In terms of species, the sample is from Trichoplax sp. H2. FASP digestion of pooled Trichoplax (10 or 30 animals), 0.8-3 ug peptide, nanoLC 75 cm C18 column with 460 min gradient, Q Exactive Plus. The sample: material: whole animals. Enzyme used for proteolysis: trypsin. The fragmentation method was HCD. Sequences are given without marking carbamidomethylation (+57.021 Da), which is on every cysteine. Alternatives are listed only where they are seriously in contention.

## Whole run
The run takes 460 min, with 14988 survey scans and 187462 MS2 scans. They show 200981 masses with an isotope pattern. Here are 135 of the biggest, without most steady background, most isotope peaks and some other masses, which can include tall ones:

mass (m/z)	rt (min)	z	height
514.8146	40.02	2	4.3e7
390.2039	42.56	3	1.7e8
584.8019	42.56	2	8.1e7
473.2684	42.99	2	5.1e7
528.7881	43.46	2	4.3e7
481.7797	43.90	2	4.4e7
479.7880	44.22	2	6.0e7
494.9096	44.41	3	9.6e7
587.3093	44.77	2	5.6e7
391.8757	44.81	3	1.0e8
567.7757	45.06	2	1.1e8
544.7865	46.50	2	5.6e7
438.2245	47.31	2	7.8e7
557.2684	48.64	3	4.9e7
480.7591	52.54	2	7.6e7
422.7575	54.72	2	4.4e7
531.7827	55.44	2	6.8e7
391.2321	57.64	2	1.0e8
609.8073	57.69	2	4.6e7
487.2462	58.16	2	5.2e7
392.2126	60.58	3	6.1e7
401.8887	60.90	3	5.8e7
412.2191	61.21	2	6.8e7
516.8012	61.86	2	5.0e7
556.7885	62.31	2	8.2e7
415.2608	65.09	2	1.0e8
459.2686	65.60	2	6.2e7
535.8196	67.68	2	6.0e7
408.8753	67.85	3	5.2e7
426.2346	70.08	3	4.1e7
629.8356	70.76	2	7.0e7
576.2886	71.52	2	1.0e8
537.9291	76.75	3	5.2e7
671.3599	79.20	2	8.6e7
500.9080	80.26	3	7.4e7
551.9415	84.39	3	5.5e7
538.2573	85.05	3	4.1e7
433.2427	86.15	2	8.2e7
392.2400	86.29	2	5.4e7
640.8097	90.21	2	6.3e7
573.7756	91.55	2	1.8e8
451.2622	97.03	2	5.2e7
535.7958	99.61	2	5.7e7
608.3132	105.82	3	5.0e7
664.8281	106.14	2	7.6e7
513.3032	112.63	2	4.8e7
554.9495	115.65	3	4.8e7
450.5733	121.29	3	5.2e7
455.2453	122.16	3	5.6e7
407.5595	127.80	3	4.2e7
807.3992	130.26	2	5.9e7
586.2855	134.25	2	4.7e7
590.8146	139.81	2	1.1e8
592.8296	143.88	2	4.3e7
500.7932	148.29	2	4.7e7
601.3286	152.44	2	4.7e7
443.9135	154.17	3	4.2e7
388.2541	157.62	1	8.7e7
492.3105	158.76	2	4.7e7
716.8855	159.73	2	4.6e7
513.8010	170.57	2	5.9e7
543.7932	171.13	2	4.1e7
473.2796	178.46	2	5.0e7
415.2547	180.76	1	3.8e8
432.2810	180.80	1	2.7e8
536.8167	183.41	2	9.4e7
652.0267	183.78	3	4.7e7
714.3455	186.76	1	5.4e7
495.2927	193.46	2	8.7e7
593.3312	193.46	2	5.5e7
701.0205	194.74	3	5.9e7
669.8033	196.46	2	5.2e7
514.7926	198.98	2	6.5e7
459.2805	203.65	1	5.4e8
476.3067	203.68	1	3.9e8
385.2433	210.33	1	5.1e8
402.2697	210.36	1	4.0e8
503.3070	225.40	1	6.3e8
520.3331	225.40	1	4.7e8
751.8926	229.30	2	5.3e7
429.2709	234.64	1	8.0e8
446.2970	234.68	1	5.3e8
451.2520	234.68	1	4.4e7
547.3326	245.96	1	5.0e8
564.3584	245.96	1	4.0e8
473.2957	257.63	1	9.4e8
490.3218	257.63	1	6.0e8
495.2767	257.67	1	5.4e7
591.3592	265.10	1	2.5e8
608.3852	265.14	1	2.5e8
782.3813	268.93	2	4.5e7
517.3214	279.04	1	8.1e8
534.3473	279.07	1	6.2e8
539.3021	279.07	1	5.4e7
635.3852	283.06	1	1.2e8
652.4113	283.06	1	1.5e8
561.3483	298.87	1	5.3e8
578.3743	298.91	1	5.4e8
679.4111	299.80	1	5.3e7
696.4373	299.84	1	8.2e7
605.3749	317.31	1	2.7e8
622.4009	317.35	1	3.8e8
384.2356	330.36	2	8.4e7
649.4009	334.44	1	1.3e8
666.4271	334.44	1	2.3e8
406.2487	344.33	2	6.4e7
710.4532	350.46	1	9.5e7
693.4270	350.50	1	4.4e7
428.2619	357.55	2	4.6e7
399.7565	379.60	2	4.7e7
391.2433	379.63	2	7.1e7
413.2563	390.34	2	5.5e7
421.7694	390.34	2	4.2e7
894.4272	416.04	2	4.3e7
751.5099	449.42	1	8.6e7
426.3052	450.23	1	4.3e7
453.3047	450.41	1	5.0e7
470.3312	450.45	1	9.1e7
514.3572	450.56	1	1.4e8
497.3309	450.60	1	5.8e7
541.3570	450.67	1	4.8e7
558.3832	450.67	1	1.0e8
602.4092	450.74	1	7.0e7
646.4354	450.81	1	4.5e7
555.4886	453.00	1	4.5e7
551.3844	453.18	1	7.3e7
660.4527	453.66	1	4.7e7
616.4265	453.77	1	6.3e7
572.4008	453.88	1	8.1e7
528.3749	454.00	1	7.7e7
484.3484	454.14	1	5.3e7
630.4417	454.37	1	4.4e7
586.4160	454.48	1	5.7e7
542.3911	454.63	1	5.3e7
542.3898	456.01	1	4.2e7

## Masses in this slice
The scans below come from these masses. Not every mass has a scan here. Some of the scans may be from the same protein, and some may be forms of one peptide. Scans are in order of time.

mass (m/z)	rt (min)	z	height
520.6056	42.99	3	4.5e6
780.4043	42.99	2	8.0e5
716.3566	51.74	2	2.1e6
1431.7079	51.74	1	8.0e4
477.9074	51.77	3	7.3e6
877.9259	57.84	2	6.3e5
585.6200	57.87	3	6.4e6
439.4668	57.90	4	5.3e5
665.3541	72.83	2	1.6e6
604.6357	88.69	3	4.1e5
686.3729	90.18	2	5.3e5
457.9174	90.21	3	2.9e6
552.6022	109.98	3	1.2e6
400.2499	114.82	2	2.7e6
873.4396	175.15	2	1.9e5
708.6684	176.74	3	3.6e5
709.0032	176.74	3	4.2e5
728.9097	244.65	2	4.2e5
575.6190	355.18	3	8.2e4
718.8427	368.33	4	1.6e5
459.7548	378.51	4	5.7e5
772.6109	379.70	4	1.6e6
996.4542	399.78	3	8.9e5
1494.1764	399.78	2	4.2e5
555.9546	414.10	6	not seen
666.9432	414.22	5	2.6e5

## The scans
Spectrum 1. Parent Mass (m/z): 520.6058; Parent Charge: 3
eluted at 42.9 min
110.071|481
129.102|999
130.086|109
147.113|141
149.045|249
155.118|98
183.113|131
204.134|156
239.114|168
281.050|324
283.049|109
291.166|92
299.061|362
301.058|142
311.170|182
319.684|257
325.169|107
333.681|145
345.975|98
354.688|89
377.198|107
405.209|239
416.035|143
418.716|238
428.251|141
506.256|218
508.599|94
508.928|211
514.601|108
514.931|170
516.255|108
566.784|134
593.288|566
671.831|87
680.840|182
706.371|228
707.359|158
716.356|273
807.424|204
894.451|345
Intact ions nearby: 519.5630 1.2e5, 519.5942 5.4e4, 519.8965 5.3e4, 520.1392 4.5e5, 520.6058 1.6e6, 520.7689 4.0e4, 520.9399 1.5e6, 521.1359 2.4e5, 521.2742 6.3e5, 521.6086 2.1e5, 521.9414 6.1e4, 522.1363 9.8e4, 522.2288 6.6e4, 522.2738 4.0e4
Likeliest peptide: KALDTHSTISTGGSGK, probability 0.99
From: Aminotransferase class I/classII large domain-containing protein (TRIADDRAFT_58556, B3S311, Trichoplax adhaerens)
Annotation:
110.071|481 imm(H)
129.102|999 y1-H2O
130.086|109 y1-NH3
147.113|141 y1
149.045|249 unknown
155.118|98 unknown
183.113|131 b2-NH3
204.134|156 y2
239.114|168 internal-TH
281.050|324 unknown
283.049|109 unknown
291.166|92 y3
299.061|362 unknown
301.058|142 unknown
311.170|182 unknown
319.684|257 unknown
325.169|107 b6-NH3++
333.681|145 b6++
345.975|98 unknown
354.688|89 unknown
377.198|107 b7++
405.209|239 y5
416.035|143 unknown
418.716|238 b8-H2O++
428.251|141 b4
506.256|218 y6
508.599|94 unknown
508.928|211 unknown
514.601|108 precursor-H2O+++
514.931|170 precursor-NH3+++
516.255|108 y11++
566.784|134 y12++
593.288|566 y7
671.831|87 y14-H2O++
680.840|182 y14++
706.371|228 y8
707.359|158 b15++
716.356|273 y15++
807.424|204 y9
894.451|345 y10

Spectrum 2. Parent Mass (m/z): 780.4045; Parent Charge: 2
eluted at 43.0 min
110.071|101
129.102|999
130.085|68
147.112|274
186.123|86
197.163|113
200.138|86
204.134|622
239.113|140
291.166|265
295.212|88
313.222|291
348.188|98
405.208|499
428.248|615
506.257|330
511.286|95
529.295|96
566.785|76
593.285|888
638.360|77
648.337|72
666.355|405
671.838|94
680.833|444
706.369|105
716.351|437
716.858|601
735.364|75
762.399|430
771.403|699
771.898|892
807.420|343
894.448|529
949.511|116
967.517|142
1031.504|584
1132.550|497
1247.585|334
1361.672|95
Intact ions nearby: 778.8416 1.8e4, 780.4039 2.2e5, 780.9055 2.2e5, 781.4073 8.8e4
Same neutral mass as scan 1, in a different charge state and at about the same time. Shared peaks include that scan's y6, y7, y8, y9, y10, y12++, y14++ and y15++.
Likeliest peptide: KALDTHSTISTGGSGK, probability 0.99
From: Aminotransferase class I/classII large domain-containing protein (TRIADDRAFT_58556, B3S311, Trichoplax adhaerens)
Annotation:
110.071|101 imm(H)
129.102|999 y1-H2O
130.085|68 y1-NH3
147.112|274 y1
186.123|86 y2-H2O
197.163|113 unknown
200.138|86 b2
204.134|622 y2
239.113|140 internal-TH
291.166|265 y3
295.212|88 b3-H2O
313.222|291 b3
348.188|98 y4
405.208|499 y5
428.248|615 b4
506.257|330 y6
511.286|95 b5-H2O
529.295|96 b5
566.785|76 y12++
593.285|888 y7
638.360|77 a6
648.337|72 b6-H2O
666.355|405 b6
671.838|94 y14-H2O++
680.833|444 y14++
706.369|105 y8
716.351|437 y15++
716.858|601 y15++ isotope
735.364|75 b7-H2O
762.399|430 unknown
771.403|699 precursor-H2O++
771.898|892 precursor-NH3++
807.420|343 y9
894.448|529 y10
949.511|116 b9-H2O
967.517|142 b9
1031.504|584 y11
1132.550|497 y12
1247.585|334 y13
1361.672|95 unknown

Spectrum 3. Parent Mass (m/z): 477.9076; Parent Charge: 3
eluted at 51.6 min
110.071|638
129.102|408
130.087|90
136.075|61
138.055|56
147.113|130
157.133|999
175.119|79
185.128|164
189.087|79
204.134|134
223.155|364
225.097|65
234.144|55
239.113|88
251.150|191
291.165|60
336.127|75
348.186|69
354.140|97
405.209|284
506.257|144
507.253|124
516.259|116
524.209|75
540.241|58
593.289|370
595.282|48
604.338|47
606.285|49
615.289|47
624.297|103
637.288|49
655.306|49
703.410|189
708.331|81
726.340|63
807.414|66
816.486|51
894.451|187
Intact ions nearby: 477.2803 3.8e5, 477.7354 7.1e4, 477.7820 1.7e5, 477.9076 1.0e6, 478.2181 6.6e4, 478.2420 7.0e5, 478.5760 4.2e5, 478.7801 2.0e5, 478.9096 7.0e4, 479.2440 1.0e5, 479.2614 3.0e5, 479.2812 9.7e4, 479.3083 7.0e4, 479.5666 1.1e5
Compared with scan 2, this peptide measures about 128.09 Da lighter. Recurring here: that scan's y2, y3, y4, y5, y6, y7, y9 and y10. Shifted by that mass: scan 2's b3 to 185.13 (b2 here).
Likeliest peptide: ALDTHSTISTGGSGK, probability 0.99
From: Aminotransferase class I/classII large domain-containing protein (TRIADDRAFT_58556, B3S311, Trichoplax adhaerens)
Annotation:
110.071|638 imm(H)
129.102|408 y1-H2O
130.087|90 y1-NH3
136.075|61 unknown
138.055|56 unknown
147.113|130 y1
157.133|999 a2
175.119|79 unknown
185.128|164 b2
189.087|79 internal-ST
204.134|134 y2
223.155|364 unknown
225.097|65 internal-HS
234.144|55 unknown
239.113|88 internal-TH
251.150|191 unknown
291.165|60 y3
336.127|75 internal-DTH-H2O
348.186|69 y4
354.140|97 internal-DTH
405.209|284 y5
506.257|144 y6
507.253|124 y11-H2O++
516.259|116 y11++
524.209|75 unknown
540.241|58 unknown
593.289|370 y7
595.282|48 unknown
604.338|47 unknown
606.285|49 unknown
615.289|47 y13-H2O++
624.297|103 y13++
637.288|49 unknown
655.306|49 unknown
703.410|189 unknown
708.331|81 b7-H2O
726.340|63 b7
807.414|66 y9
816.486|51 unknown
894.451|187 y10

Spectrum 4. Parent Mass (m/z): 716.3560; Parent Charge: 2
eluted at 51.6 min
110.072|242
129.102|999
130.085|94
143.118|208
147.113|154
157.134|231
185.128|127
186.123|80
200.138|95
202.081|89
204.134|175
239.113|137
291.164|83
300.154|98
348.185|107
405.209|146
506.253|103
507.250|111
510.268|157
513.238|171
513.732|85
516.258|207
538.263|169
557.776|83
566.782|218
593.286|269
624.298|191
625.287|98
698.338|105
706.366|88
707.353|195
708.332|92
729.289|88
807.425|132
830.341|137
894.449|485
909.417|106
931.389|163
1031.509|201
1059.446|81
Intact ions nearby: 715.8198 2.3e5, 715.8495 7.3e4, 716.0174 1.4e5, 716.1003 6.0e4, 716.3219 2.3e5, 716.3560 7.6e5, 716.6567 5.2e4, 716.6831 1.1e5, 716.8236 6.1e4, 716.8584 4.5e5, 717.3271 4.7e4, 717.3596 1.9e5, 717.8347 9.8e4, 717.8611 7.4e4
The same neutral mass as scan 3, in a different charge state and at about the same time. Recurring here: that scan's y4, y5, y6, y7, y9, y10, y11++ and y13++.
Likeliest peptide: ALDTHSTISTGGSGK, probability 0.99
From: Aminotransferase class I/classII large domain-containing protein (TRIADDRAFT_58556, B3S311, Trichoplax adhaerens)
Annotation:
110.072|242 imm(H)
129.102|999 y1-H2O
130.085|94 y1-NH3
143.118|208 unknown
147.113|154 y1
157.134|231 a2
185.128|127 b2
186.123|80 y2-H2O
200.138|95 unknown
202.081|89 internal-GGS
204.134|175 y2
239.113|137 internal-TH
291.164|83 y3
300.154|98 b3
348.185|107 y4
405.209|146 y5
506.253|103 y6
507.250|111 y11-H2O++
510.268|157 a5
513.238|171 unknown
513.732|85 unknown
516.258|207 y11++
538.263|169 b5
557.776|83 y12-H2O++
566.782|218 y12++
593.286|269 y7
624.298|191 y13++
625.287|98 b6
698.338|105 unknown
706.366|88 y8
707.353|195 precursor-H2O++
708.332|92 b7-H2O
729.289|88 unknown
807.425|132 y9
830.341|137 unknown
894.449|485 y10
909.417|106 unknown
931.389|163 unknown
1031.509|201 y11
1059.446|81 unknown

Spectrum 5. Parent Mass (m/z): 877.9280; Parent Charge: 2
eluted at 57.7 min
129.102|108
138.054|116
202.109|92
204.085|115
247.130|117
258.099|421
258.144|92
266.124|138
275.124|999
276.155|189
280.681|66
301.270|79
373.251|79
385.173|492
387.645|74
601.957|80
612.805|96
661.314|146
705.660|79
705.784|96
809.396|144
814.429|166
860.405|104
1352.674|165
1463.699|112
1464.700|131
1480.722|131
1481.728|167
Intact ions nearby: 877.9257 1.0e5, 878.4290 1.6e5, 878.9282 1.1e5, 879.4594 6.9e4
Likeliest peptide: HHQTYVTNLNAAEEK, probability 0.90
From: Superoxide dismutase (TRIADDRAFT_21084, B3RPN1, Trichoplax adhaerens)
Annotation:
129.102|108 y1-H2O
138.054|116 unknown
202.109|92 unknown
204.085|115 unknown
247.130|117 a2
258.099|421 unknown
258.144|92 y2-H2O
266.124|138 internal-HQ
275.124|999 b2
276.155|189 y2
280.681|66 unknown
301.270|79 unknown
373.251|79 unknown
385.173|492 b3-H2O
387.645|74 unknown
601.957|80 unknown
612.805|96 unknown
661.314|146 y6
705.660|79 unknown
705.784|96 unknown
809.396|144 y14++
814.429|166 unknown
860.405|104 unknown
1352.674|165 y12
1463.699|112 y13-NH3
1464.700|131 y13-NH3 isotope
1480.722|131 y13
1481.728|167 y13 isotope

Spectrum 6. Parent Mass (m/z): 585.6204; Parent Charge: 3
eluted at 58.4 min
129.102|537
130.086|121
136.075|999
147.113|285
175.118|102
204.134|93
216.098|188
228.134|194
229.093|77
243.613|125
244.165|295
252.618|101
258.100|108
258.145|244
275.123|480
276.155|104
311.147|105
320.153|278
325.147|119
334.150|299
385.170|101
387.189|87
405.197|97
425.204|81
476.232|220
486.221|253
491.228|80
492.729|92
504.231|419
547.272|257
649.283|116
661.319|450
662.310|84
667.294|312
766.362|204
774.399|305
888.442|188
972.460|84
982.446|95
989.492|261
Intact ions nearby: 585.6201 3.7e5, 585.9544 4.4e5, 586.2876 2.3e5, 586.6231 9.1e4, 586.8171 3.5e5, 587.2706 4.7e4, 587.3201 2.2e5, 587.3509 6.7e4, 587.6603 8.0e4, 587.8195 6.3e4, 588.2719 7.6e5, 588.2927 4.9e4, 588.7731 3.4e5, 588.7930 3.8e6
Same neutral mass as scan 5, at another charge. The peaks in common include that scan's b2, y2 and y6.
Likeliest peptide: HHQTYVTNLNAAEEK, probability 0.99
From: Superoxide dismutase (TRIADDRAFT_21084, B3RPN1, Trichoplax adhaerens)
Annotation:
129.102|537 y1-H2O
130.086|121 y1-NH3
136.075|999 imm(Y)
147.113|285 y1
175.118|102 unknown
204.134|93 unknown
216.098|188 internal-TN
228.134|194 internal-NL
229.093|77 unknown
243.613|125 b4-H2O++
244.165|295 unknown
252.618|101 b4++
258.100|108 unknown
258.145|244 y2-H2O
275.123|480 b2
276.155|104 y2
311.147|105 unknown
320.153|278 unknown
325.147|119 b5-H2O++
334.150|299 b5++
385.170|101 b3-H2O
387.189|87 y3-H2O
405.197|97 y3
425.204|81 b7-H2O++
476.232|220 y4
486.221|253 b4-H2O
491.228|80 b8++
492.729|92 unknown
504.231|419 b4
547.272|257 y5
649.283|116 b5-H2O
661.319|450 y6
662.310|84 unknown
667.294|312 b5
766.362|204 b6
774.399|305 y7
888.442|188 y8
972.460|84 y9-NH3
982.446|95 unknown
989.492|261 y9

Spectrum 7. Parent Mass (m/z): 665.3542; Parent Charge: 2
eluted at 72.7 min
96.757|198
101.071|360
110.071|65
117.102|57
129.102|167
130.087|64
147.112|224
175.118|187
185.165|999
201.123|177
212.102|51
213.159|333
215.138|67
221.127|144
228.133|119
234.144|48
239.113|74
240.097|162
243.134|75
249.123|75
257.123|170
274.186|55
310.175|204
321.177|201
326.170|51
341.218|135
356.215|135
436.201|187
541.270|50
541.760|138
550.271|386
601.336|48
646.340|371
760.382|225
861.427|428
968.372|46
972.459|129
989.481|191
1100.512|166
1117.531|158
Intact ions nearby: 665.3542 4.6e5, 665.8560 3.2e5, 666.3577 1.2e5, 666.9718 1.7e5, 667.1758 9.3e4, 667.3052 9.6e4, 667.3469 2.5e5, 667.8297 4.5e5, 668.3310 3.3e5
Likeliest peptide: IVQQTNPIDSSK, probability 0.99
From: Death domain-containing protein (TRIADDRAFT_59586, B3S5E3, Trichoplax adhaerens)
Annotation:
96.757|198 unknown
101.071|360 imm(Q)
110.071|65 unknown
117.102|57 unknown
129.102|167 y1-H2O
130.087|64 y1-NH3
147.112|224 y1
175.118|187 unknown
185.165|999 a2
201.123|177 unknown
212.102|51 internal-NP
213.159|333 b2
215.138|67 unknown
221.127|144 unknown
228.133|119 internal-VQ
234.144|48 y2
239.113|74 unknown
240.097|162 unknown
243.134|75 unknown
249.123|75 unknown
257.123|170 internal-QQ
274.186|55 unknown
310.175|204 unknown
321.177|201 y3
326.170|51 internal-PID
341.218|135 b3
356.215|135 unknown
436.201|187 y4
541.270|50 unknown
541.760|138 unknown
550.271|386 y10-H2O++
601.336|48 unknown
646.340|371 y6
760.382|225 y7
861.427|428 y8
968.372|46 unknown
972.459|129 y9-NH3
989.481|191 y9
1100.512|166 y10-NH3
1117.531|158 unknown

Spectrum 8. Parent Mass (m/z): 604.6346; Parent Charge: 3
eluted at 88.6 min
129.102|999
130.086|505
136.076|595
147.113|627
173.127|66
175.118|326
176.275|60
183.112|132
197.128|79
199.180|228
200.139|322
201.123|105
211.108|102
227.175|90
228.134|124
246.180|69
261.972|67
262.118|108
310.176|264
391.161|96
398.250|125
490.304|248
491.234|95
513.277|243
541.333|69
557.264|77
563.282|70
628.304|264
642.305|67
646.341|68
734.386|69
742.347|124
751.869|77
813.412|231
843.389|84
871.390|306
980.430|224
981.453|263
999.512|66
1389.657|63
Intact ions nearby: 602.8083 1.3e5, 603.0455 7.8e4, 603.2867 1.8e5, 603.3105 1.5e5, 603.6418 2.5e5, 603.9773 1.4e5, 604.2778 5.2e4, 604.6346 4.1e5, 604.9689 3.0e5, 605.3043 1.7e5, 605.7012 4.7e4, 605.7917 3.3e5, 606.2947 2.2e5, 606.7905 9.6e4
Likeliest peptide: RIQDDNEKNFELYK, probability 0.99
From: TIR domain-containing protein (TRIADDRAFT_59582, B3S621, Trichoplax adhaerens)
Annotation:
129.102|999 y1-H2O
130.086|505 y1-NH3
136.076|595 imm(Y)
147.113|627 y1
173.127|66 unknown
175.118|326 unknown
176.275|60 unknown
183.112|132 unknown
197.128|79 unknown
199.180|228 unknown
200.139|322 unknown
201.123|105 unknown
211.108|102 unknown
227.175|90 unknown
228.134|124 unknown
246.180|69 unknown
261.972|67 unknown
262.118|108 internal-NF
310.176|264 y2
391.161|96 internal-NFE
398.250|125 b3
490.304|248 unknown
491.234|95 unknown
513.277|243 b4
541.333|69 unknown
557.264|77 b9++
563.282|70 unknown
628.304|264 b5
642.305|67 unknown
646.341|68 unknown
734.386|69 unknown
742.347|124 b6
751.869|77 b12++
813.412|231 y6
843.389|84 a7
871.390|306 b7
980.430|224 unknown
981.453|263 unknown
999.512|66 unknown
1389.657|63 unknown

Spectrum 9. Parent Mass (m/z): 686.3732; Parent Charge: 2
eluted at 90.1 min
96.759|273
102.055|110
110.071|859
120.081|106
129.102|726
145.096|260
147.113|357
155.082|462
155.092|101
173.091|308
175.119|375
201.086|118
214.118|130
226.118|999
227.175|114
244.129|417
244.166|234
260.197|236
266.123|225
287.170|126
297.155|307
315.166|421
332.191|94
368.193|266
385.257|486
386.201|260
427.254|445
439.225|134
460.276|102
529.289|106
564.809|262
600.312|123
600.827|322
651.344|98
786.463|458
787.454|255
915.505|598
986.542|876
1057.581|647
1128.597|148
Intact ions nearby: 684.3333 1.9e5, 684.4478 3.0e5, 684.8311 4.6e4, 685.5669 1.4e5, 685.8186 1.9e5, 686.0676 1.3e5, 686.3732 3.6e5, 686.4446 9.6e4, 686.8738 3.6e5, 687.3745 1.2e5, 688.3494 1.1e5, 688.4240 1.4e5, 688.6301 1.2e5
Likeliest peptide: ATAAAAEWSKPLR, probability 0.99
From: Aminotransferase class I/classII large domain-containing protein (TRIADDRAFT_58556, B3S311, Trichoplax adhaerens)
Annotation:
96.759|273 unknown
102.055|110 imm(E)
110.071|859 unknown
120.081|106 unknown
129.102|726 unknown
145.096|260 a2
147.113|357 unknown
155.082|462 b2-H2O
155.092|101 unknown
173.091|308 b2
175.119|375 y1
201.086|118 internal-AE
214.118|130 internal-AAA
226.118|999 b3-H2O
227.175|114 unknown
244.129|417 b3
244.166|234 unknown
260.197|236 unknown
266.123|225 unknown
287.170|126 a4
297.155|307 b4-H2O
315.166|421 b4
332.191|94 unknown
368.193|266 b5-H2O
385.257|486 y3
386.201|260 b5
427.254|445 unknown
439.225|134 b6-H2O
460.276|102 unknown
529.289|106 y9++
564.809|262 y10++
600.312|123 unknown
600.827|322 unknown
651.344|98 unknown
786.463|458 y6
787.454|255 unknown
915.505|598 y7
986.542|876 y8
1057.581|647 y9
1128.597|148 y10

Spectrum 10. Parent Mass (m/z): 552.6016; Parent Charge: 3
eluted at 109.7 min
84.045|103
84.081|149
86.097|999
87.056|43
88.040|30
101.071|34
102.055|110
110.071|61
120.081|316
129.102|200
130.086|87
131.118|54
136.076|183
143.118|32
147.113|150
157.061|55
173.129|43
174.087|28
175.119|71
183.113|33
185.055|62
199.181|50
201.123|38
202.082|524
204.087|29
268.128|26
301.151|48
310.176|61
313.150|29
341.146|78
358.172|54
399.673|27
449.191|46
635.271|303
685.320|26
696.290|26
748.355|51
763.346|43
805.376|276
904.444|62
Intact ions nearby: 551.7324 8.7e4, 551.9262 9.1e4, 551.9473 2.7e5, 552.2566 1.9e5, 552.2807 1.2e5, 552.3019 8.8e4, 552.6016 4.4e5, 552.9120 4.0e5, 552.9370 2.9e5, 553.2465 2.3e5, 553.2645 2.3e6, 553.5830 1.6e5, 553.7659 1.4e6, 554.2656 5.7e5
Likeliest peptide: IQDDNEKNFELYK, probability 0.50
From: TIR domain-containing protein (TRIADDRAFT_59582, B3S621, Trichoplax adhaerens), if the peptide is right
Annotation:
84.045|103 imm(E-H2O)
84.081|149 imm(K-NH3)
86.097|999 imm(L/I)
87.056|43 imm(N)
88.040|30 imm(D)
101.071|34 imm(Q)
102.055|110 imm(E)
110.071|61 unknown
120.081|316 imm(F)
129.102|200 y1-H2O
130.086|87 y1-NH3
131.118|54 unknown
136.076|183 imm(Y)
143.118|32 unknown
147.113|150 y1
157.061|55 unknown
173.129|43 unknown
174.087|28 unknown
175.119|71 unknown
183.113|33 unknown
185.055|62 unknown
199.181|50 unknown
201.123|38 unknown
202.082|524 unknown
204.087|29 unknown
268.128|26 unknown
301.151|48 unknown
310.176|61 y2
313.150|29 unknown
341.146|78 unknown
358.172|54 unknown
399.673|27 unknown
449.191|46 unknown
635.271|303 unknown
685.320|26 unknown
696.290|26 unknown
748.355|51 unknown
763.346|43 y12-NH3++
805.376|276 unknown
904.444|62 unknown
Probably mixed in: SNVGIWNCR, charge 2, m/z 553.26; its peaks: y1 175.12, b2 202.08, b3 301.15, b4 358.17, y3 449.19, y4 635.27, y5 748.36, y6 805.38, y7 904.44

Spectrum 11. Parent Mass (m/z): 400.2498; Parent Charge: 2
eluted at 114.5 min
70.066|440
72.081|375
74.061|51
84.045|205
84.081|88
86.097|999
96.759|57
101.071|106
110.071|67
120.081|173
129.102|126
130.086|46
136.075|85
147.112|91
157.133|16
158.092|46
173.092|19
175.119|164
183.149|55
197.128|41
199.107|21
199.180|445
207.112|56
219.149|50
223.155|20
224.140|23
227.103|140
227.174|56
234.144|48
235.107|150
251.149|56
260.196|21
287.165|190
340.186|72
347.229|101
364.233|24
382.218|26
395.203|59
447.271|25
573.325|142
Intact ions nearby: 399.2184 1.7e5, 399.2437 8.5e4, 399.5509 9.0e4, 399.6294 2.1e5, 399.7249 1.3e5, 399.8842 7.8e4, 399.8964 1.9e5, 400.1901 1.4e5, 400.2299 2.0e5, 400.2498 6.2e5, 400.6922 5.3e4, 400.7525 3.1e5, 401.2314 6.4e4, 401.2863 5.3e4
Likeliest peptide: LLPEISK, probability 0.35
From: TIR domain-containing protein (TRIADDRAFT_59582, B3S621, Trichoplax adhaerens), if the peptide is right
Annotation:
70.066|440 imm(P)
72.081|375 unknown
74.061|51 unknown
84.045|205 imm(E-H2O)
84.081|88 imm(K-NH3)
86.097|999 imm(L/I)
96.759|57 unknown
101.071|106 unknown
110.071|67 unknown
120.081|173 unknown
129.102|126 y1-H2O
130.086|46 y1-NH3
136.075|85 unknown
147.112|91 y1
157.133|16 unknown
158.092|46 unknown
173.092|19 unknown
175.119|164 unknown
183.149|55 unknown
197.128|41 unknown
199.107|21 internal-PE-CO
199.180|445 a2
207.112|56 unknown
219.149|50 unknown
223.155|20 unknown
224.140|23 unknown
227.103|140 internal-PE
227.174|56 b2
234.144|48 y2
235.107|150 unknown
251.149|56 unknown
260.196|21 unknown
287.165|190 y5++
340.186|72 internal-LPE
347.229|101 y3
364.233|24 unknown
382.218|26 unknown
395.203|59 unknown
447.271|25 unknown
573.325|142 y5

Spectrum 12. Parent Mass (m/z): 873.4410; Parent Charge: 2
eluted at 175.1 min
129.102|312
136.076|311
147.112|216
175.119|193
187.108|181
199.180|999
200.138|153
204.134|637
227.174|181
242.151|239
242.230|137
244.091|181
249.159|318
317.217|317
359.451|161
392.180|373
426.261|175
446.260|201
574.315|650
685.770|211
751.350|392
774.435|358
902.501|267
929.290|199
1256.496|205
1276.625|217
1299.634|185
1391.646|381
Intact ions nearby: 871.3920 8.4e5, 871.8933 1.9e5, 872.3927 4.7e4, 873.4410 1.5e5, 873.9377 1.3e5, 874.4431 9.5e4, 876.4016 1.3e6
Likeliest peptide: ILQDCDVQTVQELGK, probability 0.99
From: Death domain-containing protein (TRIADDRAFT_59586, B3S5E3, Trichoplax adhaerens)
Annotation:
129.102|312 y1-H2O
136.076|311 unknown
147.112|216 y1
175.119|193 unknown
187.108|181 y2-NH3
199.180|999 a2
200.138|153 unknown
204.134|637 y2
227.174|181 b2
242.151|239 internal-LQ
242.230|137 unknown
244.091|181 internal-QD
249.159|318 unknown
317.217|317 y3
359.451|161 unknown
392.180|373 unknown
426.261|175 unknown
446.260|201 y4
574.315|650 y5
685.770|211 unknown
751.350|392 y13-H2O++
774.435|358 y7
902.501|267 y8
929.290|199 unknown
1256.496|205 unknown
1276.625|217 y11
1299.634|185 unknown
1391.646|381 y12

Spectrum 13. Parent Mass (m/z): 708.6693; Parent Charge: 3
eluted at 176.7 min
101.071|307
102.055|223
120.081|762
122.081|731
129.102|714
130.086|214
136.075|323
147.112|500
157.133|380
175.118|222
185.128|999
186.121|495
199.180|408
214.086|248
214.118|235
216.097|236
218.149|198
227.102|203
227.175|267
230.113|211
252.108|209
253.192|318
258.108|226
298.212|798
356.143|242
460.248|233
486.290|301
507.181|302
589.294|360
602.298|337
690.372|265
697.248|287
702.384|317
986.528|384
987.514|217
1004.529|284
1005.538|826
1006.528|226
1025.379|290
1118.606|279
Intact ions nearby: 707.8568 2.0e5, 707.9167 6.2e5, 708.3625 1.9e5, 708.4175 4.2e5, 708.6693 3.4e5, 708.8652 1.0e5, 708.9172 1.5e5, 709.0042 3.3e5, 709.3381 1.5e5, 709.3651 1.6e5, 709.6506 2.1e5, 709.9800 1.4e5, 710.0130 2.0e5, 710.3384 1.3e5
Likeliest peptide: NHDTDNAQELGNLLENQAK, probability 0.99
From: TIR domain-containing protein (TRIADDRAFT_59582, B3S621, Trichoplax adhaerens)
Annotation:
101.071|307 imm(Q)
102.055|223 imm(E)
120.081|762 unknown
122.081|731 unknown
129.102|714 y1-H2O
130.086|214 y1-NH3
136.075|323 unknown
147.112|500 y1
157.133|380 unknown
175.118|222 unknown
185.128|999 unknown
186.121|495 unknown
199.180|408 unknown
214.086|248 unknown
214.118|235 unknown
216.097|236 unknown
218.149|198 y2
227.102|203 unknown
227.175|267 unknown
230.113|211 unknown
252.108|209 b2
253.192|318 unknown
258.108|226 unknown
298.212|798 unknown
356.143|242 unknown
460.248|233 y4
486.290|301 unknown
507.181|302 unknown
589.294|360 y5
602.298|337 unknown
690.372|265 unknown
697.248|287 b6
702.384|317 y6
986.528|384 y9
987.514|217 unknown
1004.529|284 unknown
1005.538|826 unknown
1006.528|226 unknown
1025.379|290 b9
1118.606|279 unknown

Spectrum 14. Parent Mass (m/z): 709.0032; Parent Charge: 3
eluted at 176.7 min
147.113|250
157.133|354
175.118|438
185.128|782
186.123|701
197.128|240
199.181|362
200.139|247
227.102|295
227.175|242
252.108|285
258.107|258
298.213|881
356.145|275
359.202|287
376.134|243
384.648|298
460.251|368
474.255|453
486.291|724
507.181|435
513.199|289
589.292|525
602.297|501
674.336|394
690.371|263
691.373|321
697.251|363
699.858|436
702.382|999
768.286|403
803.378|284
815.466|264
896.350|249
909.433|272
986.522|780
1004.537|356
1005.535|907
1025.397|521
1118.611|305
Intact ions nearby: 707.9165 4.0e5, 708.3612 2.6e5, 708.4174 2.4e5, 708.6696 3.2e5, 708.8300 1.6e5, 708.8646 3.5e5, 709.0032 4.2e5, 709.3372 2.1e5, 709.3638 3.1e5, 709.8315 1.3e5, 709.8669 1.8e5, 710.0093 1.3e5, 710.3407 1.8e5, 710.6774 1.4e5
Likeliest peptide: NHDTDNAQELGNLLENQAK at M+1, probability 0.99
From: TIR domain-containing protein (TRIADDRAFT_59582, B3S621, Trichoplax adhaerens)
Annotation:
147.113|250 y1
157.133|354 unknown
175.118|438 unknown
185.128|782 unknown
186.123|701 unknown
197.128|240 unknown
199.181|362 unknown
200.139|247 y2-H2O
227.102|295 unknown
227.175|242 unknown
252.108|285 b2
258.107|258 unknown
298.213|881 unknown
356.145|275 unknown
359.202|287 unknown
376.134|243 b7-NH3++
384.648|298 b7++
460.251|368 y4
474.255|453 unknown
486.291|724 unknown
507.181|435 unknown
513.199|289 b9++
589.292|525 y5
602.297|501 unknown
674.336|394 unknown
690.371|263 unknown
691.373|321 unknown
697.251|363 b6
699.858|436 unknown
702.382|999 y6
768.286|403 b7
803.378|284 unknown
815.466|264 y7
896.350|249 b8
909.433|272 unknown
986.522|780 y9
1004.537|356 unknown
1005.535|907 unknown
1025.397|521 b9
1118.611|305 unknown

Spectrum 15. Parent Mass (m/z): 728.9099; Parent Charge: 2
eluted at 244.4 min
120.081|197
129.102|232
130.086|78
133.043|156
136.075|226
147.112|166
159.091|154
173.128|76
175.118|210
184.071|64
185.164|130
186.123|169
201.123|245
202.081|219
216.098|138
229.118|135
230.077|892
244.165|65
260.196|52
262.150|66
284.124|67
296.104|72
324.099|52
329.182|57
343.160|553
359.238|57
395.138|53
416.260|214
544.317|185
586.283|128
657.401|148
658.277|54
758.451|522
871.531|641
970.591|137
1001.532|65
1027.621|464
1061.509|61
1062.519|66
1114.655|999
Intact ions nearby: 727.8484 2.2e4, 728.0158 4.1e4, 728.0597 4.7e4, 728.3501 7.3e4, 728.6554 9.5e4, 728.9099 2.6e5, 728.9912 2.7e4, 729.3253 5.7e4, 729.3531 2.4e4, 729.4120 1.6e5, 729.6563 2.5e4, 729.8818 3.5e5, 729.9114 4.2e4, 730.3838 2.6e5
Likeliest peptide: NDISGVITLQGALR, probability 0.99
From: Superoxide dismutase (TRIADDRAFT_21084, B3RPN1, Trichoplax adhaerens)
Annotation:
120.081|197 unknown
129.102|232 unknown
130.086|78 unknown
133.043|156 unknown
136.075|226 unknown
147.112|166 unknown
159.091|154 unknown
173.128|76 internal-IS-CO
175.118|210 y1
184.071|64 unknown
185.164|130 unknown
186.123|169 unknown
201.123|245 internal-IS
202.081|219 a2
216.098|138 unknown
229.118|135 internal-DI
230.077|892 b2
244.165|65 unknown
260.196|52 unknown
262.150|66 unknown
284.124|67 unknown
296.104|72 unknown
324.099|52 unknown
329.182|57 unknown
343.160|553 b3
359.238|57 y3
395.138|53 unknown
416.260|214 y4
544.317|185 y5
586.283|128 b6
657.401|148 y6
658.277|54 unknown
758.451|522 y7
871.531|641 y8
970.591|137 unknown
1001.532|65 unknown
1027.621|464 y10
1061.509|61 unknown
1062.519|66 unknown
1114.655|999 y11

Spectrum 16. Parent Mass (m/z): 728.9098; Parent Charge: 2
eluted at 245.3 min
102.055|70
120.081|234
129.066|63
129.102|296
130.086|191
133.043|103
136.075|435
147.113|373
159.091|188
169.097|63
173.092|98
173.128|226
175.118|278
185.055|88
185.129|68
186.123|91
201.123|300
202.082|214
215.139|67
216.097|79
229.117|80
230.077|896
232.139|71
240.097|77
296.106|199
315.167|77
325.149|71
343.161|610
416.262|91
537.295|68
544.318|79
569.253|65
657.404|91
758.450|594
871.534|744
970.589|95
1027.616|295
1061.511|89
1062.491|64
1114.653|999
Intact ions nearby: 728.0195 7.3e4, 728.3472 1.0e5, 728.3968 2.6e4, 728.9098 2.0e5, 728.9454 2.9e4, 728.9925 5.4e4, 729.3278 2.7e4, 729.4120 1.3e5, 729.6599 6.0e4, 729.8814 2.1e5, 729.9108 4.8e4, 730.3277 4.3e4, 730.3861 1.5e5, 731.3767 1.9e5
The same precursor as scan 15. Recurring here: that scan's y1, y4, y5, y6, y7, y8, y10 and y11.
Likeliest peptide: NDISGVITLQGALR, probability 0.99
From: Superoxide dismutase (TRIADDRAFT_21084, B3RPN1, Trichoplax adhaerens)
Annotation:
102.055|70 unknown
120.081|234 unknown
129.066|63 internal-GA
129.102|296 unknown
130.086|191 unknown
133.043|103 unknown
136.075|435 unknown
147.113|373 unknown
159.091|188 unknown
169.097|63 unknown
173.092|98 unknown
173.128|226 internal-IS-CO
175.118|278 y1
185.055|88 unknown
185.129|68 internal-AL
186.123|91 unknown
201.123|300 internal-IS
202.082|214 a2
215.139|67 internal-IT
216.097|79 unknown
229.117|80 internal-DI
230.077|896 b2
232.139|71 unknown
240.097|77 unknown
296.106|199 unknown
315.167|77 a3
325.149|71 b3-H2O
343.161|610 b3
416.262|91 y4
537.295|68 unknown
544.318|79 y5
569.253|65 b6-NH3
657.404|91 y6
758.450|594 y7
871.534|744 y8
970.589|95 unknown
1027.616|295 y10
1061.511|89 unknown
1062.491|64 unknown
1114.653|999 y11

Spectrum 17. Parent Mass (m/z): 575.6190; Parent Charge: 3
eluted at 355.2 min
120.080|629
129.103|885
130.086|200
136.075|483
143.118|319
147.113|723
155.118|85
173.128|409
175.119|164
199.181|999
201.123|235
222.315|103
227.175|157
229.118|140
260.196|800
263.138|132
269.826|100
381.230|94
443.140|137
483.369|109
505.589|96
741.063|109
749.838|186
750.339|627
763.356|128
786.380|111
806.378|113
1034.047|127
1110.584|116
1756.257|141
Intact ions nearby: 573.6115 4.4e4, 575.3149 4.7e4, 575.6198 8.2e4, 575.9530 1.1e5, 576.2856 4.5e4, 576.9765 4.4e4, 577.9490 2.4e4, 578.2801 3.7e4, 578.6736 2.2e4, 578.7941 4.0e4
Likeliest peptide: not identified

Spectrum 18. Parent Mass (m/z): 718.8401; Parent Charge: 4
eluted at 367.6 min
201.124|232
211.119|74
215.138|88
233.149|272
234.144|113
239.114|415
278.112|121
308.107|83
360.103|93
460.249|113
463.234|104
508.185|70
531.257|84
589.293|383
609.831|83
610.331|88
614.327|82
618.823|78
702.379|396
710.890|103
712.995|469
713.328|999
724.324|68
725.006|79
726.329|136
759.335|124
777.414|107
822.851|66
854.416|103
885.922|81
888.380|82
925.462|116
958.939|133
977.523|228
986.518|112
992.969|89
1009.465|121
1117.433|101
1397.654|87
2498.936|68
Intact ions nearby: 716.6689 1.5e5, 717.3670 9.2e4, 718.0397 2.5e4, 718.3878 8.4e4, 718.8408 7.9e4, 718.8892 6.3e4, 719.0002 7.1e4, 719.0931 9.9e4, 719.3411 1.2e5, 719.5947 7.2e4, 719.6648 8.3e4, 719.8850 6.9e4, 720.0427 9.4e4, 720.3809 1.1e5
Against scan 13, this peptide measures about 748.35 Da heavier. Shared peaks include scan 13's y4, y5, y6 and y9.
Likeliest peptide: FCEALKNHDTDNAQELGNLLENQAK, probability 0.90
From: TIR domain-containing protein (TRIADDRAFT_59582, B3S621, Trichoplax adhaerens)
Annotation:
201.124|232 y2-NH3
211.119|74 unknown
215.138|88 unknown
233.149|272 unknown
234.144|113 unknown
239.114|415 unknown
278.112|121 unknown
308.107|83 b2
360.103|93 unknown
460.249|113 y4
463.234|104 unknown
508.185|70 b4
531.257|84 unknown
589.293|383 y5
609.831|83 unknown
610.331|88 unknown
614.327|82 unknown
618.823|78 unknown
702.379|396 y6
710.890|103 unknown
712.995|469 unknown
713.328|999 unknown
724.324|68 b19+++
725.006|79 unknown
726.329|136 unknown
759.335|124 unknown
777.414|107 unknown
822.851|66 b14++
854.416|103 unknown
885.922|81 unknown
888.380|82 unknown
925.462|116 unknown
958.939|133 unknown
977.523|228 unknown
986.518|112 y9
992.969|89 unknown
1009.465|121 unknown
1117.433|101 unknown
1397.654|87 unknown
2498.936|68 unknown

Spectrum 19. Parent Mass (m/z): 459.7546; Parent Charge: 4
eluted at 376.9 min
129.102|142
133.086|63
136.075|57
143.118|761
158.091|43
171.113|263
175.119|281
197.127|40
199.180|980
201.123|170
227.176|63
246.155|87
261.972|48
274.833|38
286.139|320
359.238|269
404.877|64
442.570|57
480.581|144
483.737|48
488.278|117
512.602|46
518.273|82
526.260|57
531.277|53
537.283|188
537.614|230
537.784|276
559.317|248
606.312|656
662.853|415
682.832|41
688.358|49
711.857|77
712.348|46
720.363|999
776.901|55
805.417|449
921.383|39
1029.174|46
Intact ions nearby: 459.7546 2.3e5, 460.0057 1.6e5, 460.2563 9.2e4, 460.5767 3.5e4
Likeliest peptide: LIGLDIHRETEAEIAR, probability 0.99
From: Aminotransferase class I/classII large domain-containing protein (TRIADDRAFT_58556, B3S311, Trichoplax adhaerens)
Annotation:
129.102|142 unknown
133.086|63 unknown
136.075|57 unknown
143.118|761 internal-IG-CO
158.091|43 y1-NH3
171.113|263 internal-IG
175.119|281 y1
197.127|40 unknown
199.180|980 a2
201.123|170 unknown
227.176|63 b2
246.155|87 y2
261.972|48 unknown
274.833|38 unknown
286.139|320 internal-GLD
359.238|269 y3
404.877|64 unknown
442.570|57 unknown
480.581|144 y12+++
483.737|48 unknown
488.278|117 y4
512.602|46 unknown
518.273|82 y13+++
526.260|57 unknown
531.277|53 unknown
537.283|188 y14+++
537.614|230 y14+++ isotope
537.784|276 y9++
559.317|248 y5
606.312|656 y10++
662.853|415 y11++
682.832|41 unknown
688.358|49 y6
711.857|77 y12-NH3++
712.348|46 unknown
720.363|999 y12++
776.901|55 y13++
805.417|449 y14++
921.383|39 unknown
1029.174|46 unknown

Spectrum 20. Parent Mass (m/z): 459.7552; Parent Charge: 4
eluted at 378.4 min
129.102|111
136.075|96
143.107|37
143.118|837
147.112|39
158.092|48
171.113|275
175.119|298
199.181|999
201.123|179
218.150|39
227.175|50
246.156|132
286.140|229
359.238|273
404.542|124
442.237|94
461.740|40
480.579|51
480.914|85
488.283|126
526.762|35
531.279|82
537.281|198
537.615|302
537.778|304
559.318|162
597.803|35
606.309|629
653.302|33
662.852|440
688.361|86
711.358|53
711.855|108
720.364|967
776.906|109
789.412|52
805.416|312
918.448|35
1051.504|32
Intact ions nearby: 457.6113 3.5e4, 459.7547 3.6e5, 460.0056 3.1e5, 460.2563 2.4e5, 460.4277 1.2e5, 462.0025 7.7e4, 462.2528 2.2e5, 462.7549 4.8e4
The same precursor as scan 19, but 2 min later. Recurring here: scan 19's y9++, y10++, y11++, y12++, y12+++, y13++, y14++ and y14+++.
Likeliest peptide: LIGLDIHRETEAEIAR, probability 0.99
From: Aminotransferase class I/classII large domain-containing protein (TRIADDRAFT_58556, B3S311, Trichoplax adhaerens)
Annotation:
129.102|111 unknown
136.075|96 unknown
143.107|37 unknown
143.118|837 internal-IG-CO
147.112|39 unknown
158.092|48 y1-NH3
171.113|275 internal-IG
175.119|298 y1
199.181|999 a2
201.123|179 unknown
218.150|39 unknown
227.175|50 b2
246.156|132 y2
286.140|229 internal-GLD
359.238|273 y3
404.542|124 y10+++
442.237|94 y11+++
461.740|40 unknown
480.579|51 y12+++
480.914|85 y12+++ isotope
488.283|126 y4
526.762|35 unknown
531.279|82 unknown
537.281|198 y14+++
537.615|302 y14+++ isotope
537.778|304 y9++
559.318|162 y5
597.803|35 unknown
606.309|629 y10++
653.302|33 unknown
662.852|440 y11++
688.361|86 y6
711.358|53 y12-H2O++
711.855|108 y12-NH3++
720.364|967 y12++
776.906|109 y13++
789.412|52 y7
805.416|312 y14++
918.448|35 y8
1051.504|32 unknown

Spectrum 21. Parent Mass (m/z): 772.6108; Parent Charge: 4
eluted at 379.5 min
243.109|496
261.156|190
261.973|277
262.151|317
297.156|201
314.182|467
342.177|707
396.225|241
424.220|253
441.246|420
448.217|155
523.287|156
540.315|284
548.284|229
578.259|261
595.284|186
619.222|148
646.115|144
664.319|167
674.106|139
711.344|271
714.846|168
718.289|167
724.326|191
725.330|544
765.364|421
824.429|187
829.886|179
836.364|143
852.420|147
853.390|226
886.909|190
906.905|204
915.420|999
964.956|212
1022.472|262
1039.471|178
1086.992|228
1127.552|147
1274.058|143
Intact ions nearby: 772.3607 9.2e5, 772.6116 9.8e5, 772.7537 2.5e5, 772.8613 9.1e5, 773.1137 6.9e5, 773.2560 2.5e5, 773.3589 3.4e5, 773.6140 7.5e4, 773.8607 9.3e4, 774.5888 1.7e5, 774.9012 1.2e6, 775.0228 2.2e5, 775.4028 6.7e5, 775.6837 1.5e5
Likeliest peptide: none found

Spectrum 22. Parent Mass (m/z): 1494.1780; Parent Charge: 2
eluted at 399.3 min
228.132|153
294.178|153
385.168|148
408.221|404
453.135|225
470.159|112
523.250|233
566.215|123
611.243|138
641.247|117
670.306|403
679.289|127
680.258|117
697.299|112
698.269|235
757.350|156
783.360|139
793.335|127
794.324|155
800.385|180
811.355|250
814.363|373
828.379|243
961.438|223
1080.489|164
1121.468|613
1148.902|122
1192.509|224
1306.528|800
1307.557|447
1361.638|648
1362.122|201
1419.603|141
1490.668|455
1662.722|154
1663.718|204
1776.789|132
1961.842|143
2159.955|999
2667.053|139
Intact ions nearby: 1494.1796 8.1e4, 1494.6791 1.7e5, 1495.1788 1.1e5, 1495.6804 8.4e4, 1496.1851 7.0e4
Likeliest peptide: NLSNDGGGLPTGELGDAINACFGSFDNFK, probability 0.99
From: Superoxide dismutase (TRIADDRAFT_21084, B3RPN1, Trichoplax adhaerens)
Annotation:
228.132|153 b2
294.178|153 y2
385.168|148 internal-PTGE
408.221|404 y3
453.135|225 unknown
470.159|112 unknown
523.250|233 y4
566.215|123 unknown
611.243|138 unknown
641.247|117 b7-NH3
670.306|403 y5
679.289|127 unknown
680.258|117 unknown
697.299|112 b8-H2O
698.269|235 b8-NH3
757.350|156 y6
783.360|139 unknown
793.335|127 unknown
794.324|155 unknown
800.385|180 a9
811.355|250 b9-NH3
814.363|373 y7
828.379|243 b9
961.438|223 y8
1080.489|164 y20++
1121.468|613 y9
1148.902|122 unknown
1192.509|224 y10
1306.528|800 y11
1307.557|447 unknown
1361.638|648 unknown
1362.122|201 unknown
1419.603|141 y12
1490.668|455 y13
1662.722|154 y15
1663.718|204 y15 isotope
1776.789|132 unknown
1961.842|143 y18
2159.955|999 y20
2667.053|139 unknown

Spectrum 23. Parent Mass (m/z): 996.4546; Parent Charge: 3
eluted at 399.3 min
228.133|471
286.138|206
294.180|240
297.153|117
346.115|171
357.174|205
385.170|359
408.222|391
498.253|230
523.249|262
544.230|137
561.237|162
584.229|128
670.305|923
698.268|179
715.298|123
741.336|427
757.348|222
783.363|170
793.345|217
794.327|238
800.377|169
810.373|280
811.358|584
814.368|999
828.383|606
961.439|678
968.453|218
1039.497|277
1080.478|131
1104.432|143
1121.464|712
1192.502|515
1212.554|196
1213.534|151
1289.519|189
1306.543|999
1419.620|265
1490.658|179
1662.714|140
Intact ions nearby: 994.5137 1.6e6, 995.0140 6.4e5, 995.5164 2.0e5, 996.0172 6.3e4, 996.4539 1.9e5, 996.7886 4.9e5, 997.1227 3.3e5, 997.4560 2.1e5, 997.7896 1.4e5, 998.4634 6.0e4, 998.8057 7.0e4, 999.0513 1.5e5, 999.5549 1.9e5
Same neutral mass as scan 22, at another charge and at about the same time. Shared peaks include that scan's y8, y9, y10, y11, y12, y13, y15 and y20++.
Likeliest peptide: NLSNDGGGLPTGELGDAINACFGSFDNFK, probability 0.99
From: Superoxide dismutase (TRIADDRAFT_21084, B3RPN1, Trichoplax adhaerens)
Annotation:
228.133|471 b2
286.138|206 internal-LGD
294.180|240 y2
297.153|117 b3-H2O
346.115|171 internal-NAC
357.174|205 internal-GELG
385.170|359 internal-PTGE
408.222|391 y3
498.253|230 internal-PTGEL
523.249|262 y4
544.230|137 b5
561.237|162 y9++
584.229|128 b6-NH3
670.305|923 unknown
698.268|179 b8-NH3
715.298|123 b8
741.336|427 unknown
757.348|222 y6
783.363|170 unknown
793.345|217 unknown
794.327|238 unknown
800.377|169 unknown
810.373|280 b9-H2O
811.358|584 b9-NH3
814.368|999 y7
828.383|606 b9
961.439|678 y8
968.453|218 unknown
1039.497|277 unknown
1080.478|131 y20++
1104.432|143 y9-NH3
1121.464|712 y9
1192.502|515 y10
1212.554|196 unknown
1213.534|151 unknown
1289.519|189 y11-NH3
1306.543|999 y11
1419.620|265 y12
1490.658|179 y13
1662.714|140 y15

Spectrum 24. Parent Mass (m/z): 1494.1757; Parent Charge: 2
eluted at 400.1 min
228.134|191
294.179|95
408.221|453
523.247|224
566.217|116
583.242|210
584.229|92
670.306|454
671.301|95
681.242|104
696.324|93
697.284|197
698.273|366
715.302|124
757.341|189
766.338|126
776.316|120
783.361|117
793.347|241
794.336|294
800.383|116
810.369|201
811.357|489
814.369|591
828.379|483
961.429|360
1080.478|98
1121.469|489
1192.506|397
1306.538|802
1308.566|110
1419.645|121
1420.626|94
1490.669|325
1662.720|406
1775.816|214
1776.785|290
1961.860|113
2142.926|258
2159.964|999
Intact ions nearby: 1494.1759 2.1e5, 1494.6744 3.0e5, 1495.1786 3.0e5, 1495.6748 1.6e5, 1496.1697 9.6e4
The same precursor as scan 22. Recurring here: that scan's y9, y10, y11, y13, y15, y18, y20 and y20++.
Likeliest peptide: NLSNDGGGLPTGELGDAINACFGSFDNFK, probability 0.99
From: Superoxide dismutase (TRIADDRAFT_21084, B3RPN1, Trichoplax adhaerens)
Annotation:
228.134|191 b2
294.179|95 y2
408.221|453 y3
523.247|224 y4
566.217|116 unknown
583.242|210 b6-H2O
584.229|92 b6-NH3
670.306|454 y5
671.301|95 unknown
681.242|104 unknown
696.324|93 unknown
697.284|197 b8-H2O
698.273|366 b8-NH3
715.302|124 b8
757.341|189 y6
766.338|126 unknown
776.316|120 unknown
783.361|117 unknown
793.347|241 unknown
794.336|294 y14-H2O++
800.383|116 a9
810.369|201 b9-H2O
811.357|489 b9-NH3
814.369|591 y7
828.379|483 b9
961.429|360 y8
1080.478|98 y20++
1121.469|489 y9
1192.506|397 y10
1306.538|802 y11
1308.566|110 unknown
1419.645|121 y12
1420.626|94 unknown
1490.669|325 y13
1662.720|406 y15
1775.816|214 y16
1776.785|290 unknown
1961.860|113 y18
2142.926|258 y20-NH3
2159.964|999 y20

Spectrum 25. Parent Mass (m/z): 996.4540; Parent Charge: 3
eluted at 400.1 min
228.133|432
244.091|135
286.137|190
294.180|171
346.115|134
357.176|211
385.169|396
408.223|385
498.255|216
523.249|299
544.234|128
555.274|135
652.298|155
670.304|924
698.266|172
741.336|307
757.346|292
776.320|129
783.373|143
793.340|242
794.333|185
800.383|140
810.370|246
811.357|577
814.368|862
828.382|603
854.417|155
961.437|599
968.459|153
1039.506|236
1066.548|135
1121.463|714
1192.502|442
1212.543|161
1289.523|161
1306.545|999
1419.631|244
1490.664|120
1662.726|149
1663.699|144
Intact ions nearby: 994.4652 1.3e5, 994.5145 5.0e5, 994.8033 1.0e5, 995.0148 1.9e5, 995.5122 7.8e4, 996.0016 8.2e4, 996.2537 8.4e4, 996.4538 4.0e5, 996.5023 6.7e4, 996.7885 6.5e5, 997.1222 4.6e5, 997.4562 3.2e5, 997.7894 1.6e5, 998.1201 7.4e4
The same neutral mass as scan 22, in a different charge state. Recurring here: scan 22's y7, y8, y9, y10, y11, y12, y13 and y15.
Likeliest peptide: NLSNDGGGLPTGELGDAINACFGSFDNFK, probability 0.99
From: Superoxide dismutase (TRIADDRAFT_21084, B3RPN1, Trichoplax adhaerens)
Annotation:
228.133|432 b2
244.091|135 internal-GDA
286.137|190 internal-LGD
294.180|171 y2
346.115|134 internal-NAC
357.176|211 internal-GELG
385.169|396 internal-PTGE
408.223|385 y3
498.255|216 internal-PTGEL
523.249|299 y4
544.234|128 b5
555.274|135 internal-PTGELG
652.298|155 unknown
670.304|924 unknown
698.266|172 b8-NH3
741.336|307 unknown
757.346|292 y6
776.320|129 unknown
783.373|143 unknown
793.340|242 unknown
794.333|185 unknown
800.383|140 a9
810.370|246 b9-H2O
811.357|577 b9-NH3
814.368|862 y7
828.382|603 b9
854.417|155 unknown
961.437|599 y8
968.459|153 unknown
1039.506|236 unknown
1066.548|135 unknown
1121.463|714 y9
1192.502|442 y10
1212.543|161 b13
1289.523|161 y11-NH3
1306.545|999 y11
1419.631|244 y12
1490.664|120 y13
1662.726|149 y15
1663.699|144 unknown

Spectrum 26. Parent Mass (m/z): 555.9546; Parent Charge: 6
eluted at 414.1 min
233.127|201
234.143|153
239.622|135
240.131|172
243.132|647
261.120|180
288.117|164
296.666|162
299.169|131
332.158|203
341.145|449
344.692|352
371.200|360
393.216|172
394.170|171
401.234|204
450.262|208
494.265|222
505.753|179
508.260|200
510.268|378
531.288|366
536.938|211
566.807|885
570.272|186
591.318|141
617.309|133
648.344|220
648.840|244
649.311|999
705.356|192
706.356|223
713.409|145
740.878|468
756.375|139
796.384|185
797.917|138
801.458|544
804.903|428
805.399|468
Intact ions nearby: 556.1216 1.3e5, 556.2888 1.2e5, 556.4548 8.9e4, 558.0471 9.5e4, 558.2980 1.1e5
Likeliest peptide: KHDLPPLPYAYNALEPTISAEIM(+15.99)ELHHSK, probability 0.98
From: Superoxide dismutase (TRIADDRAFT_21084, B3RPN1, Trichoplax adhaerens)
Annotation:
233.127|201 internal-PY-CO
234.143|153 y2
239.622|135 unknown
240.131|172 unknown
243.132|647 internal-LE
261.120|180 internal-PY
288.117|164 internal-SAE
296.666|162 unknown
299.169|131 internal-NAL
332.158|203 internal-PYA
341.145|449 unknown
344.692|352 b6++
371.200|360 y3
393.216|172 unknown
394.170|171 unknown
401.234|204 b7++
450.262|208 unknown
494.265|222 b4
505.753|179 y8++
508.260|200 y4
510.268|378 unknown
531.288|366 b9++
536.938|211 y14+++
566.807|885 b10++
570.272|186 y9++
591.318|141 b5
617.309|133 y11-CH4SO++
648.344|220 b11++
648.840|244 b11++ isotope
649.311|999 y11++
705.356|192 b12++
706.356|223 unknown
713.409|145 unknown
740.878|468 b13++
756.375|139 y13++
796.384|185 y14-NH3++
797.917|138 unknown
801.458|544 b7
804.903|428 y14++
805.399|468 y14++ isotope

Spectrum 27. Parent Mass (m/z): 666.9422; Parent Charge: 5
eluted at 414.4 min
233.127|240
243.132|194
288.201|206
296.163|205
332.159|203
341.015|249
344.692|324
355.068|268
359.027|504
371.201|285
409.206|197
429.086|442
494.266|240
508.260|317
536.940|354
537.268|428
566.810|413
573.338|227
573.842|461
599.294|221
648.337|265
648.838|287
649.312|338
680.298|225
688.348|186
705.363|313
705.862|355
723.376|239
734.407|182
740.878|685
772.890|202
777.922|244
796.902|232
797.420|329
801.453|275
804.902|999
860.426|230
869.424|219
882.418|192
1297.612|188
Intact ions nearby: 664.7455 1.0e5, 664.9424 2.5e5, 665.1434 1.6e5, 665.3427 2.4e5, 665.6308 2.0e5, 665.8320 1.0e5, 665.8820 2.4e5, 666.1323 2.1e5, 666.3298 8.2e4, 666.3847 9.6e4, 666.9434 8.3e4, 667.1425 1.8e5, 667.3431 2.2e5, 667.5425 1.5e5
The same neutral mass as scan 26, in a different charge state and at about the same time. Shared peaks include that scan's b11++, b12++, b13++, y3, y4, y11++, y14++ and y14+++.
Likeliest peptide: KHDLPPLPYAYNALEPTISAEIM(+15.99)ELHHSK, probability 0.99
From: Superoxide dismutase (TRIADDRAFT_21084, B3RPN1, Trichoplax adhaerens)
Annotation:
233.127|240 unknown
243.132|194 internal-LE
288.201|206 unknown
296.163|205 b5++
332.159|203 internal-PYA
341.015|249 unknown
344.692|324 b6++
355.068|268 unknown
359.027|504 unknown
371.201|285 y3
409.206|197 unknown
429.086|442 unknown
494.266|240 b4
508.260|317 y4
536.940|354 y14+++
537.268|428 unknown
566.810|413 b10++
573.338|227 unknown
573.842|461 unknown
599.294|221 unknown
648.337|265 b11++
648.838|287 b11++ isotope
649.312|338 y11++
680.298|225 internal-PYAYNA
688.348|186 unknown
705.363|313 b12++
705.862|355 y12++
723.376|239 unknown
734.407|182 unknown
740.878|685 b13++
772.890|202 unknown
777.922|244 unknown
796.902|232 unknown
797.420|329 b14++
801.453|275 b7
804.902|999 y14++
860.426|230 y15-H2O++
869.424|219 y15++
882.418|192 unknown
1297.612|188 y11

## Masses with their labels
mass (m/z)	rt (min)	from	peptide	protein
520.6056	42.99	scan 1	KALDTHSTISTGGSGK	Aminotransferase class I/classII large domain-containing protein (B3S311)
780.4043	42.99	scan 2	KALDTHSTISTGGSGK	Aminotransferase class I/classII large domain-containing protein (B3S311)
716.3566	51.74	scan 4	ALDTHSTISTGGSGK	Aminotransferase class I/classII large domain-containing protein (B3S311)
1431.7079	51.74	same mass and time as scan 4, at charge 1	ALDTHSTISTGGSGK	Aminotransferase class I/classII large domain-containing protein (B3S311)
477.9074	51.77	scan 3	ALDTHSTISTGGSGK	Aminotransferase class I/classII large domain-containing protein (B3S311)
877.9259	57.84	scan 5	HHQTYVTNLNAAEEK	Superoxide dismutase (B3RPN1)
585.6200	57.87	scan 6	HHQTYVTNLNAAEEK	Superoxide dismutase (B3RPN1)
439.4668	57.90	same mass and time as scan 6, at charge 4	HHQTYVTNLNAAEEK	Superoxide dismutase (B3RPN1)
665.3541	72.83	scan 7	IVQQTNPIDSSK	Death domain-containing protein (B3S5E3)
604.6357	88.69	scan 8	RIQDDNEKNFELYK	TIR domain-containing protein (B3S621)
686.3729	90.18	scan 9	ATAAAAEWSKPLR	Aminotransferase class I/classII large domain-containing protein (B3S311)
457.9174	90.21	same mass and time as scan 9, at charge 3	ATAAAAEWSKPLR	Aminotransferase class I/classII large domain-containing protein (B3S311)
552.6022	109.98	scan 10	IQDDNEKNFELYK (only a guess)	TIR domain-containing protein (B3S621), if the peptide is right
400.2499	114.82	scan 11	LLPEISK (only a guess)	TIR domain-containing protein (B3S621), if the peptide is right
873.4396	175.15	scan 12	ILQDCDVQTVQELGK	Death domain-containing protein (B3S5E3)
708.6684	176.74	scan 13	NHDTDNAQELGNLLENQAK	TIR domain-containing protein (B3S621)
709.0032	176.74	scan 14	NHDTDNAQELGNLLENQAK at M+1	TIR domain-containing protein (B3S621)
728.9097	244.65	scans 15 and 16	NDISGVITLQGALR	Superoxide dismutase (B3RPN1)
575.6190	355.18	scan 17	unknown	-
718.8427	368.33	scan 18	FCEALKNHDTDNAQELGNLLENQAK	TIR domain-containing protein (B3S621)
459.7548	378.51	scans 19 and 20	LIGLDIHRETEAEIAR	Aminotransferase class I/classII large domain-containing protein (B3S311)
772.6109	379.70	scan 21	unknown	-
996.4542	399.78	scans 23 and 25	NLSNDGGGLPTGELGDAINACFGSFDNFK	Superoxide dismutase (B3RPN1)
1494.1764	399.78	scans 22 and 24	NLSNDGGGLPTGELGDAINACFGSFDNFK	Superoxide dismutase (B3RPN1)
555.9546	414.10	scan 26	KHDLPPLPYAYNALEPTISAEIM(+15.99)ELHHSK	Superoxide dismutase (B3RPN1)
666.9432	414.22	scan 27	KHDLPPLPYAYNALEPTISAEIM(+15.99)ELHHSK	Superoxide dismutase (B3RPN1)

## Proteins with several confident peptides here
- Scans 1, 2, 3, 4, 9, 19 and 20: 4 peptides of Aminotransferase class I/classII large domain-containing protein (TRIADDRAFT_58556, B3S311, Trichoplax adhaerens). These scans cover residues 19-31 and 95-126 of its 221 residues.
- Scans 5, 6, 15, 16, 22, 23, 24, 25, 26 and 27: 4 peptides of Superoxide dismutase (TRIADDRAFT_21084, B3RPN1, Trichoplax adhaerens). These scans cover residues 27-70, 78-91 and 106-134 of its 224 residues.
- Scans 7 and 12: 2 peptides of Death domain-containing protein (TRIADDRAFT_59586, B3S5E3, Trichoplax adhaerens). These scans cover residues 75-89 and 128-139 of its 230 residues.
- Scans 8, 13, 14 and 18: 3 peptides of TIR domain-containing protein (TRIADDRAFT_59582, B3S621, Trichoplax adhaerens). These scans cover residues 33-46 and 59-83 of its 274 residues. Scans 10 and 11 may belong here too.